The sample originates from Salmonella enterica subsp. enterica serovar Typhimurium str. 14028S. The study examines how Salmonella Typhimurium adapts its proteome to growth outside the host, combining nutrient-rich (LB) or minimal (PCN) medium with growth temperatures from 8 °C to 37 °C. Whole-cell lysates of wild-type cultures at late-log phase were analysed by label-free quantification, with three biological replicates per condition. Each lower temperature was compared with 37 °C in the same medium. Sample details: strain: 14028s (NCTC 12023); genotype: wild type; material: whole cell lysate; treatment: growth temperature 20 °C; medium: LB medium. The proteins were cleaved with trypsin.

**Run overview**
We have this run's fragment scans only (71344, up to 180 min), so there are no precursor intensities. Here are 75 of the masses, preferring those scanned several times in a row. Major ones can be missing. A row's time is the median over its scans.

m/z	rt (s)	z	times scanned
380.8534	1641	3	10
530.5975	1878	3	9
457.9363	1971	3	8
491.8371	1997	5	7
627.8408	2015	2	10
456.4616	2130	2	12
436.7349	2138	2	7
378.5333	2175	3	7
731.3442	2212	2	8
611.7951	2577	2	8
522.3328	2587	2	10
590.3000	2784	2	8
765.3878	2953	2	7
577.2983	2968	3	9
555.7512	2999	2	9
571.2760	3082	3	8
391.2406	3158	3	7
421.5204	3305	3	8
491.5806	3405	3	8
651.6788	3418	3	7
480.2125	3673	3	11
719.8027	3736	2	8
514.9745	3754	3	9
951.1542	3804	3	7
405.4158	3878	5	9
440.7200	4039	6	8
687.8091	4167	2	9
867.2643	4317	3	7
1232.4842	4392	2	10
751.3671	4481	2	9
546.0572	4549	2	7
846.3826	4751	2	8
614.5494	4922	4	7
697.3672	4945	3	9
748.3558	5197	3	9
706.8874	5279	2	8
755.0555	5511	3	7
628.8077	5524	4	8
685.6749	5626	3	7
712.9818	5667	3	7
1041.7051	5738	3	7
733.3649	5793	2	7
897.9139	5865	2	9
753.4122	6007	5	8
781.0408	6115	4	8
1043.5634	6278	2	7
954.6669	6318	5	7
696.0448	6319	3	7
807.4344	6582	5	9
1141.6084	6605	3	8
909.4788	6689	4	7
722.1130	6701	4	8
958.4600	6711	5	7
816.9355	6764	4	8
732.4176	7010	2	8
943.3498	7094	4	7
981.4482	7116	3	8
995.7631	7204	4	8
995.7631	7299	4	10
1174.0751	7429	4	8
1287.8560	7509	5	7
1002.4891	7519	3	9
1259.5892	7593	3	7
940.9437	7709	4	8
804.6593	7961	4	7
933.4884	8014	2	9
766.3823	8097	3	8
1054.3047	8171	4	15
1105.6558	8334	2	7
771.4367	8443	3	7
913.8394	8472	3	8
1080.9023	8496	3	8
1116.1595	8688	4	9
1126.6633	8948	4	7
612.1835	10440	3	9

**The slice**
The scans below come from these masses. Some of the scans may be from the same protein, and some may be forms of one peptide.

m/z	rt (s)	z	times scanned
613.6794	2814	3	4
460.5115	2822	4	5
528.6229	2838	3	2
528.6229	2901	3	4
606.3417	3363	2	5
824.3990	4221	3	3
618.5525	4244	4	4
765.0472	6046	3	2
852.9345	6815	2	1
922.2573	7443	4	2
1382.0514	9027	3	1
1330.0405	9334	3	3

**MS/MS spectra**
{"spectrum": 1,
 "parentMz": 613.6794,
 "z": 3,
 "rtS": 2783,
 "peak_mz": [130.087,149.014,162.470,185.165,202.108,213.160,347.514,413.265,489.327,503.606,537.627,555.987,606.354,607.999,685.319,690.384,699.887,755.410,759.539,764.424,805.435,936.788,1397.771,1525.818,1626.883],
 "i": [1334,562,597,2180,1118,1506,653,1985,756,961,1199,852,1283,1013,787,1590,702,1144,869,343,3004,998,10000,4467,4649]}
Annotation: a2 (185.165), b2 (213.160), y3-NH3 (413.265), y11++ (606.354), p-NH3+++ (607.999), y13-H2O++ (690.384), y15-NH3++ (805.435), y13 (1397.771), y14 (1525.818), y15 (1626.883)
Candidates, best first:
* VLTQGEGAIPARTDRVR, 90%
Protein: Peptidyl-prolyl cis-trans isomerase (fklB, A0A0F6BAR4)

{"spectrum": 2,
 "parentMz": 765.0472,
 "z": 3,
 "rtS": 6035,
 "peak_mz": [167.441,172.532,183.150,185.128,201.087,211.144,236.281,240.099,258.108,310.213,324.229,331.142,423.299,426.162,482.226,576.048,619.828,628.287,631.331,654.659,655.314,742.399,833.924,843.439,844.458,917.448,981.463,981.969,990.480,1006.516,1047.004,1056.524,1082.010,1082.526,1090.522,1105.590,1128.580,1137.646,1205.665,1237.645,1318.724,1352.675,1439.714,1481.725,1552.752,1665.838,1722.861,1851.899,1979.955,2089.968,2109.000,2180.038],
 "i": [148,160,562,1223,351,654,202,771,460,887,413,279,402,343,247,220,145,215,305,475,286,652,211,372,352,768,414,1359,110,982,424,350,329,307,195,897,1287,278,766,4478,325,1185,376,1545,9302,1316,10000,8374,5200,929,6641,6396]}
Annotation: b2 (185.128), int AE (201.087), int EQ-H2O (240.099), int EQ (258.108), b6 (628.287), y16-H2O++ (917.448), y17-NH3++ (981.969), y17++ (990.480), y19-NH3++ (1082.010), y19++ (1090.522), y10 (1237.645), y11 (1352.675), y12 (1481.725), y13 (1552.752), y14 (1665.838), y15 (1722.861), y16 (1851.899), y17 (1979.955), y18 (2109.000), y19 (2180.038)
Candidates, best first:
* IAEQEGIAEDGYRLIMNTNR, 99%
Protein: Purine nucleoside phosphoramidase (ycfF, A0A0F6B042)
Likely also present: LPIVVYTPANVDVK, 2+, precursor 764.44. Ions: b2 (211.144), b3 (324.229), b4 (423.299), y9 (1006.516), y10 (1105.590)

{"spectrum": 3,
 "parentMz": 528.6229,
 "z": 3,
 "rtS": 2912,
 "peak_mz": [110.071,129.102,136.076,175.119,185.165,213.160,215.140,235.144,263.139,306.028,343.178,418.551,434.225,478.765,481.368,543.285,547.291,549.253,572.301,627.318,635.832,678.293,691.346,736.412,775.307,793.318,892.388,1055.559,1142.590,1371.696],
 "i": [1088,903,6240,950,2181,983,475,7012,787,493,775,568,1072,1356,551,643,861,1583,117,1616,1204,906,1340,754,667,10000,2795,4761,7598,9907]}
Against scan 1, the neutral mass is about 255.17 Da lighter. The peaks in common include that scan's b2. Shifted by that mass, divided by the ion's charge: scan 1's y11++ to 478.765 (y9++ here), y13 to 1142.590 (y11 here), y15 to 1371.696 (y13 here).
Annotation: y1 (175.119), a2 (185.165), b2 (213.160), y9++ (478.765), y10++ (543.285), y4 (547.291), y12-NH3++ (627.318), y12++ (635.832), y11 (1142.590), y13 (1371.696)
Candidates, best first:
* VLTQGEGAIPARTDR, 99%
Protein: Peptidyl-prolyl cis-trans isomerase (fklB, A0A0F6BAR4)

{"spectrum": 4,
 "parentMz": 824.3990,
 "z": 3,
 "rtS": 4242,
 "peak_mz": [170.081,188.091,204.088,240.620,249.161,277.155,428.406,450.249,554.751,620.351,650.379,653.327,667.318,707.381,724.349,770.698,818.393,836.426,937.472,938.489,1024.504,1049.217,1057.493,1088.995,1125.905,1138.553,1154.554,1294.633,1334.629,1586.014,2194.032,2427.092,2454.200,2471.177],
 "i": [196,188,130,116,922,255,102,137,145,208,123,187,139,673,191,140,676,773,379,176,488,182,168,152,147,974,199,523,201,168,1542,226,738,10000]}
Annotation: a2 (249.161), b2 (277.155), y3 (450.249), y5 (620.351), b11++ (667.318), y6 (707.381), b12++ (724.349), b14++ (818.393), y7 (836.426), y8 (937.472), y9 (1024.504), y19-H2O++ (1088.995), y10 (1138.553), y20++ (1154.554), y12 (1294.633), p (2471.177)
Candidates, best first:
* YLEENREKDGVNSTESGLQFR, 99%
Protein: Peptidyl-prolyl cis-trans isomerase (fklB, A0A0F6BAR4)

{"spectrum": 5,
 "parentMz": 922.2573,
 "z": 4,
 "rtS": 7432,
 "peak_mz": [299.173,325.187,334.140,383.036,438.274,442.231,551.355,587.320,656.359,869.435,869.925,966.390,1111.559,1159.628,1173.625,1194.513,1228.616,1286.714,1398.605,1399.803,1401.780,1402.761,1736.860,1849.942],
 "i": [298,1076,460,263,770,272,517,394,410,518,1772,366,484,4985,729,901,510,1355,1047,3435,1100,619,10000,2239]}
Annotation: int IPN (325.187), int IIPN (438.274), int EQAL (442.231), int PNILI (551.355), b11++ (587.320), y10 (1111.559), b11 (1173.625), b12 (1286.714), b13 (1399.803), y16 (1736.860), y17 (1849.942)
Candidates, best first:
* DISPQAPTHILIIPNILIPTVNDVTAEHEQALGR, 60%
* other, 40%
Protein: Purine nucleoside phosphoramidase (ycfF, A0A0F6B042), if the peptide is right

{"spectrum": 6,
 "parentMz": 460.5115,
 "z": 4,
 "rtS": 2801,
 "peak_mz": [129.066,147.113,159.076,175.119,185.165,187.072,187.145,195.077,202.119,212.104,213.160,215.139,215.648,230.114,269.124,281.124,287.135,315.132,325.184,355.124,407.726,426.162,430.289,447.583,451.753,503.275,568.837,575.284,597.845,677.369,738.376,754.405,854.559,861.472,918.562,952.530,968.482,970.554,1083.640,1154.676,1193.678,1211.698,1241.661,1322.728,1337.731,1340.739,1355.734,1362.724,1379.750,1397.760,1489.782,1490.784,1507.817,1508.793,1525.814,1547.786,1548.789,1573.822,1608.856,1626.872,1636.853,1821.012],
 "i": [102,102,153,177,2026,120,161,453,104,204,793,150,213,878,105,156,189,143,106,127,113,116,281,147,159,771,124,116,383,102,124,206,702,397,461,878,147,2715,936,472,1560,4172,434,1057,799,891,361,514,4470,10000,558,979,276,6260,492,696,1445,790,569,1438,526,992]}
The same neutral mass as scan 1, in a different charge state and at about the same time. Recurring here: scan 1's b2, y13, y14 and y15.
Annotation: int GA (129.066), int GE-CO (159.076), y1 (175.119), a2 (185.165), int GE (187.072), int LT-CO (187.145), int TQ-CO (202.119), int TQ-H2O (212.104), b2 (213.160), int LT (215.139), y3++ (215.648), int TQ (230.114), int TQG-H2O (269.124), int TQG (287.135), int QGE (315.132), y3 (430.289), y12+++ (447.583), y10-H2O++ (568.837), y11-NH3++ (597.845), b8-H2O (738.376), y14-H2O++ (754.405), y16-H2O++ (861.472), y8 (970.554), y9 (1083.640), y10 (1154.676), y11 (1211.698), y12-H2O (1322.728), y12 (1340.739), y13-H2O (1379.750), y13 (1397.760), y14-H2O (1507.817), y14-NH3 (1508.793), y14 (1525.814), y15-H2O (1608.856), y15 (1626.872)
Candidates, best first:
* VLTQGEGAIPARTDRVR, 99%
Protein: Peptidyl-prolyl cis-trans isomerase (fklB, A0A0F6BAR4)

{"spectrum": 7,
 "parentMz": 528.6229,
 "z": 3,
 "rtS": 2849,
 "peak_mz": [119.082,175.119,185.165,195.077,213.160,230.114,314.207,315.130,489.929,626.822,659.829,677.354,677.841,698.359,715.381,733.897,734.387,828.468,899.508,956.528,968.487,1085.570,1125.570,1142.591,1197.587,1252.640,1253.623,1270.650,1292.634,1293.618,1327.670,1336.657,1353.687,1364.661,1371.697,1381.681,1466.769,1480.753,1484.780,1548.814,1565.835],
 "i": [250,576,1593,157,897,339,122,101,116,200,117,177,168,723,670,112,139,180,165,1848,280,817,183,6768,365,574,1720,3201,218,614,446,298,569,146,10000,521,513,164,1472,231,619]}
The same precursor as scan 3. The peaks in common include that scan's b2, y1, y11 and y13.
Annotation: y1 (175.119), a2 (185.165), b2 (213.160), int TQ (230.114), b3 (314.207), int QGE (315.130), y12-H2O++ (626.822), y13-NH3++ (677.841), y6-NH3 (698.359), y6 (715.381), y14-NH3++ (734.387), y7 (828.468), y8 (899.508), y9 (956.528), y10 (1085.570), y11-NH3 (1125.570), y11 (1142.591), y12-H2O (1252.640), y12-NH3 (1253.623), y12 (1270.650), y13-H2O (1353.687), y13 (1371.697), y14-H2O (1466.769), y14 (1484.780)
Candidates, best first:
* VLTQGEGAIPARTDR, 99%
Protein: Peptidyl-prolyl cis-trans isomerase (fklB, A0A0F6BAR4)

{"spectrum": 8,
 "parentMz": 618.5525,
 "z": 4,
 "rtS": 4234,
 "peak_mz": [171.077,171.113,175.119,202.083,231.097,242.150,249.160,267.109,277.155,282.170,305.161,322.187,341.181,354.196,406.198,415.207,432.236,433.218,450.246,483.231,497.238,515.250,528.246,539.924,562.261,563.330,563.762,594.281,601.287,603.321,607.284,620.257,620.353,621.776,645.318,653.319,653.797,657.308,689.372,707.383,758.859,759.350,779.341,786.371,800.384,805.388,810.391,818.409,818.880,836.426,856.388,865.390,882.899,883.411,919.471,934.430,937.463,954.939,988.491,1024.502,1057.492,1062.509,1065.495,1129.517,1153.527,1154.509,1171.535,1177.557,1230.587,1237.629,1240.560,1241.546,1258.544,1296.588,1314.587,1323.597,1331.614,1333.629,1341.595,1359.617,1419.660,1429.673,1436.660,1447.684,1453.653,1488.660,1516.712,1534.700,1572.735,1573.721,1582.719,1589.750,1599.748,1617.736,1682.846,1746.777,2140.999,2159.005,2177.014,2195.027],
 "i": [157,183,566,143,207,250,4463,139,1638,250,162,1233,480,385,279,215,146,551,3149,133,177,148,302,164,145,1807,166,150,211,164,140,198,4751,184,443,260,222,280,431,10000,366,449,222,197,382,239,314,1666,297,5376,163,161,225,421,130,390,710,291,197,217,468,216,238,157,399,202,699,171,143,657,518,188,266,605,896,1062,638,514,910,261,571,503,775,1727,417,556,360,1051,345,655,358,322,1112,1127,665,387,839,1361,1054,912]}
The same neutral mass as scan 4, in a different charge state and at about the same time. Shared peaks include scan 4's b2, y3, y5, y6, y7, y8 and y9.
Annotation: int GL (171.113), y1 (175.119), int NS (202.083), int TE (231.097), int LQ (242.150), a2 (249.160), b2 (277.155), y4++ (282.170), y2-NH3 (305.161), y2 (322.187), y6++ (354.196), b3 (406.198), y3-H2O (432.236), y3-NH3 (433.218), y3 (450.246), b12+++ (483.231), y4 (563.330), y5-NH3 (603.321), y5 (620.353), y6-H2O (689.372), y6 (707.383), b13-H2O++ (758.859), b13-NH3++ (759.350), b6 (805.388), y7-H2O (818.409), y7 (836.426), b15++ (882.899), y8-H2O (919.471), b7 (934.430), y8 (937.463), b17++ (954.939), y9 (1024.502), b8 (1062.509), b9 (1177.557), y11 (1237.629), b11 (1333.629), b12-H2O (1429.673), b12 (1447.684), b13-H2O (1516.712), b13 (1534.700), b14-H2O (1617.736), b15-H2O (1746.777), y19-H2O (2177.014), y19 (2195.027)
Candidates, best first:
* YLEENREKDGVNSTESGLQFR, 99%
Protein: Peptidyl-prolyl cis-trans isomerase (fklB, A0A0F6BAR4)

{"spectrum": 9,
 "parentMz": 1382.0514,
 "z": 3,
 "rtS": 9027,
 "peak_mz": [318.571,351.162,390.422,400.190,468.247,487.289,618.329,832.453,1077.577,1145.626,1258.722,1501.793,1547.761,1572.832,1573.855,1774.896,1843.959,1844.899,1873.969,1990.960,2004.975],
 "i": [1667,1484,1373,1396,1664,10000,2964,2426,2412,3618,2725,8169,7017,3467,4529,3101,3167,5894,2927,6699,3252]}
Annotation: int PVN(deam)GV (468.247), y5 (487.289), y6 (618.329), y8 (832.453), y11 (1145.626), y12 (1258.722), y14 (1501.793), b15 (1547.761), y15 (1572.832), b18 (1844.899)
Candidates, best first:
* LIDGTVFDSSVARGEPAEFPVN(deam)GVIAGWIEALTLMPVGSK, 55%
* other, 45%
Protein: Peptidyl-prolyl cis-trans isomerase (fklB, A0A0F6BAR4), if the peptide is right

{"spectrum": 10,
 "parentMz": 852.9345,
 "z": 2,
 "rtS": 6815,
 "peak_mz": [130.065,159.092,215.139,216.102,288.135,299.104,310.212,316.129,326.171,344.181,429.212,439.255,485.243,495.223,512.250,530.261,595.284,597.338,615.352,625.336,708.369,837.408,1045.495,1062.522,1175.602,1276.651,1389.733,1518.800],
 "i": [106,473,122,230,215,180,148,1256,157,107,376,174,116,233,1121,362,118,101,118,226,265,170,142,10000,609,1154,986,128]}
Annotation: imm W (159.092), int LT (215.139), a2 (288.135), b2 (316.129), int ELT-H2O (326.171), int ELT (344.181), b3 (429.212), b4-H2O (512.250), b4 (530.261), y5 (595.284), b5-H2O (625.336), y6 (708.369), y7 (837.408), y9-NH3 (1045.495), y9 (1062.522), y10 (1175.602), y11 (1276.651), y12 (1389.733), y13 (1518.800)
Candidates, best first:
* WELTIPQELAYGER, 99%
Protein: Peptidyl-prolyl cis-trans isomerase (fklB, A0A0F6BAR4)

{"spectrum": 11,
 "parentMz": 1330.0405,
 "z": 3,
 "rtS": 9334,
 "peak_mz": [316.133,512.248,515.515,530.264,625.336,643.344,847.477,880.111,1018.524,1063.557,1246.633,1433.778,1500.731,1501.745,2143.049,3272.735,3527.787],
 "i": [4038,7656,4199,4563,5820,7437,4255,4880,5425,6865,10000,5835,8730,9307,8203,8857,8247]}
Annotation: b2 (316.133), b4-H2O (512.248), b4 (530.264), b5-H2O (625.336), b5 (643.344), b20 (2143.049)
Candidates, best first:
* WELTIPQELAYGERGAGASIPPFSTLVFEVELLEIL, 30%
* WELTIPQELAYGERGAGASIPPFSTLVFEVELLEII, 30%
* other, 40%
Leucine and isoleucine cannot be told apart here.
Protein: Peptidyl-prolyl cis-trans isomerase (fklB, A0A0F6BAR4), if the peptide is right

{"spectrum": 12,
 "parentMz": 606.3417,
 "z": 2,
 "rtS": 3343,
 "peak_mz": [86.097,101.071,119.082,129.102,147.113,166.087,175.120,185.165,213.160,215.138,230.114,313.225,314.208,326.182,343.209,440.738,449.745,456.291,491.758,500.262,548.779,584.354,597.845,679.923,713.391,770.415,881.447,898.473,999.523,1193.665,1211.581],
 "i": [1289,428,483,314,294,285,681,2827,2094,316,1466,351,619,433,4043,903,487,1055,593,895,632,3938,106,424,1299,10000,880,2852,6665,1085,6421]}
Relative to scan 3, this peptide measures about 372.18 Da lighter. Shared peaks include scan 3's b2 and y1. Moved by the same mass, divided by the ion's charge: scan 3's y11 to 770.415 (y8 here), y12++ to 449.745 (y9++ here), y13 to 999.523 (y10 here).
Annotation: imm L/I (86.097), imm Q (101.071), y1 (175.120), a2 (185.165), b2 (213.160), int LT (215.138), int TQ (230.114), b3 (314.208), y3-NH3 (326.182), y3 (343.209), y9-H2O++ (440.738), y9++ (449.745), y4 (456.291), y10-NH3++ (491.758), y10++ (500.262), y6 (584.354), y7 (713.391), y8 (770.415), y9-NH3 (881.447), y9 (898.473), y10 (999.523)
Candidates, best first:
* VLTQGEGAIPAR, 99%
Protein: Peptidyl-prolyl cis-trans isomerase (fklB, A0A0F6BAR4)

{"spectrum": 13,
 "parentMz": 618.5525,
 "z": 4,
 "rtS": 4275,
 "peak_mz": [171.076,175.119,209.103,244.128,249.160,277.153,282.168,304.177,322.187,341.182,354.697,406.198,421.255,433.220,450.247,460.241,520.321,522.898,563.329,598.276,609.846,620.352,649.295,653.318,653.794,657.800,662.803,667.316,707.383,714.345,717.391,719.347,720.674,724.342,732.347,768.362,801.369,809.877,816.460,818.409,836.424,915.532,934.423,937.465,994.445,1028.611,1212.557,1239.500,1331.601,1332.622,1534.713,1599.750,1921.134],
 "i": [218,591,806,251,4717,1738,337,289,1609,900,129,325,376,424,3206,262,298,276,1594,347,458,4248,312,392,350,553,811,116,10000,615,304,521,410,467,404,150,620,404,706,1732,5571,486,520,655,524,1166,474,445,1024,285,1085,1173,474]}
Same precursor as scan 8. Recurring here: scan 8's y2, y3, y4, y4++, y5, y6, y7 and y8.
Annotation: y1 (175.119), int KD (244.128), a2 (249.160), b2 (277.153), y4++ (282.168), y2-H2O (304.177), y2 (322.187), b3 (406.198), y3-NH3 (433.220), y3 (450.247), y8-H2O++ (460.241), y4 (563.329), y5 (620.352), b11++ (667.316), y6 (707.383), b12++ (724.342), y19+++ (732.347), b14-NH3++ (809.877), y7-H2O (818.409), y7 (836.424), b7 (934.423), y8 (937.465), b13 (1534.713)
Candidates, best first:
* YLEENREKDGVNSTESGLQFR, 99%
Protein: Peptidyl-prolyl cis-trans isomerase (fklB, A0A0F6BAR4)
Likely also present: HALVVGSDVLAR, 2+, precursor 618.86. Ions: b2 (209.103), b4 (421.255), b5 (520.321), y7 (717.391), y8 (816.460), y10 (1028.611)

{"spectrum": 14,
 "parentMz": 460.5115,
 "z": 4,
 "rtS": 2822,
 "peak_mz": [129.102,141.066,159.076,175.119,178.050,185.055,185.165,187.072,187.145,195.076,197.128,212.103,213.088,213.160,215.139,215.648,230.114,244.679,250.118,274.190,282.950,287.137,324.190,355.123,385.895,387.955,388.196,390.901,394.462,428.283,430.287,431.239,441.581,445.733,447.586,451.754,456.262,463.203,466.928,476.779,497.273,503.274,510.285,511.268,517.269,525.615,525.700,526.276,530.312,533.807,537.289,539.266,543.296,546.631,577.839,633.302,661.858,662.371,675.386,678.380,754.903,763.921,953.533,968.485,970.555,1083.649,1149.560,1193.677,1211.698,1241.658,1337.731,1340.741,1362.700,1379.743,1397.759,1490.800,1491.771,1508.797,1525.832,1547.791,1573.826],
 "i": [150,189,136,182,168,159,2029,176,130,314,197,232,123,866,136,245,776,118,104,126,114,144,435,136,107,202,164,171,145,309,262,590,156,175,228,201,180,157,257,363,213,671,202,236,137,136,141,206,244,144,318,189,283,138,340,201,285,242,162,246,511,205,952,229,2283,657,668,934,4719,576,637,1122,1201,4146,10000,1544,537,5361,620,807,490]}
The same precursor as scan 6 and at about the same time. Recurring here: that scan's y3++, y8, y9, y11, y12, y12+++, y13 and y14.
Annotation: int GE-CO (159.076), y1 (175.119), a2 (185.165), int GE (187.072), int LT-CO (187.145), int LT-H2O (197.128), int TQ-H2O (212.103), b2 (213.160), int LT (215.139), y3++ (215.648), int TQ (230.114), y2 (274.190), int TQG (287.137), y8+++ (324.190), y3 (430.287), y12+++ (447.586), p-NH3++++ (456.262), y8-H2O++ (476.779), y9-NH3++ (533.807), y10++ (577.839), y12-NH3++ (662.371), y14-NH3++ (754.903), y8-NH3 (953.533), y8 (970.555), y9 (1083.649), b12 (1193.677), y11 (1211.698), y12 (1340.741), y13-H2O (1379.743), y13 (1397.759), y14-NH3 (1508.797), y14 (1525.832)
Candidates, best first:
* VLTQGEGAIPARTDRVR, 99%
Protein: Peptidyl-prolyl cis-trans isomerase (fklB, A0A0F6BAR4)

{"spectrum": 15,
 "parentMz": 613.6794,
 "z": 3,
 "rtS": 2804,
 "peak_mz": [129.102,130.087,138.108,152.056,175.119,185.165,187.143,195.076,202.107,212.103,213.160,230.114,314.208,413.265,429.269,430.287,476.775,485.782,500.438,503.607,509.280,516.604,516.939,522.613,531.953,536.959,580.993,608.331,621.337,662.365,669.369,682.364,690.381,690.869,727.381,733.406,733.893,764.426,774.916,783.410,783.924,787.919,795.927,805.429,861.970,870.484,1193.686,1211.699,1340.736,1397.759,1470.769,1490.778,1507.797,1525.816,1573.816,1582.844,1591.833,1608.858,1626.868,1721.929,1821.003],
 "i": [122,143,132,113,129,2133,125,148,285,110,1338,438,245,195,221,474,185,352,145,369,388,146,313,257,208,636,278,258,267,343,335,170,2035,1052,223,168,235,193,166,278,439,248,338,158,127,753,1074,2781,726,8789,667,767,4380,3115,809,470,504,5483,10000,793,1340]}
The same precursor as scan 1 and at about the same time. The peaks in common include that scan's b2, y13, y14 and y15.
Annotation: y1 (175.119), a2 (185.165), int TQ-H2O (212.103), b2 (213.160), int TQ (230.114), b3 (314.208), y3-NH3 (413.265), y3 (430.287), y8-H2O++ (476.775), y8++ (485.782), y14+++ (509.280), y12-NH3++ (662.365), y13-H2O++ (690.381), y13-NH3++ (690.869), b15-NH3++ (774.916), y15-NH3++ (805.429), y16-NH3++ (861.970), y16++ (870.484), y11 (1211.699), y12 (1340.736), y13 (1397.759), y14-H2O (1507.797), y14 (1525.816), y15-H2O (1608.858), y15 (1626.868), y16-H2O (1721.929)
Candidates, best first:
* VLTQGEGAIPARTDRVR, 99%
Protein: Peptidyl-prolyl cis-trans isomerase (fklB, A0A0F6BAR4)

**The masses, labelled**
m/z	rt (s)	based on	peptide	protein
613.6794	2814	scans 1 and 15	VLTQGEGAIPARTDRVR	fklB
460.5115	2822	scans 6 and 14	VLTQGEGAIPARTDRVR	fklB
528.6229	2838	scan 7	VLTQGEGAIPARTDR	fklB
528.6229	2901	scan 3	VLTQGEGAIPARTDR	fklB
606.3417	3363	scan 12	VLTQGEGAIPAR	fklB
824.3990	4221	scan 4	YLEENREKDGVNSTESGLQFR	fklB
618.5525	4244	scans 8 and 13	YLEENREKDGVNSTESGLQFR	fklB
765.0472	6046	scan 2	IAEQEGIAEDGYRLIMNTNR	ycfF
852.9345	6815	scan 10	WELTIPQELAYGER	fklB
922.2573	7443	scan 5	DISPQAPTHILIIPNILIPTVNDVTAEHEQALGR (uncertain)	ycfF, if the peptide is right
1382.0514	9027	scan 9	LIDGTVFDSSVARGEPAEFPVN(deam)GVIAGWIEALTLMPVGSK (uncertain)	fklB, if the peptide is right
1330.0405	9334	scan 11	WELTIPQELAYGERGAGASIPPFSTLVFEVELLEIL (only a guess)	fklB, if the peptide is right

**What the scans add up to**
- Scans 1, 3, 4, 6, 7, 8, 10, 12, 13, 14 and 15: 5 peptides of Peptidyl-prolyl cis-trans isomerase (fklB, A0A0F6BAR4). These scans cover residues 124-161 and 208-221 of its 243 residues. Scans 9 and 11 may belong here too.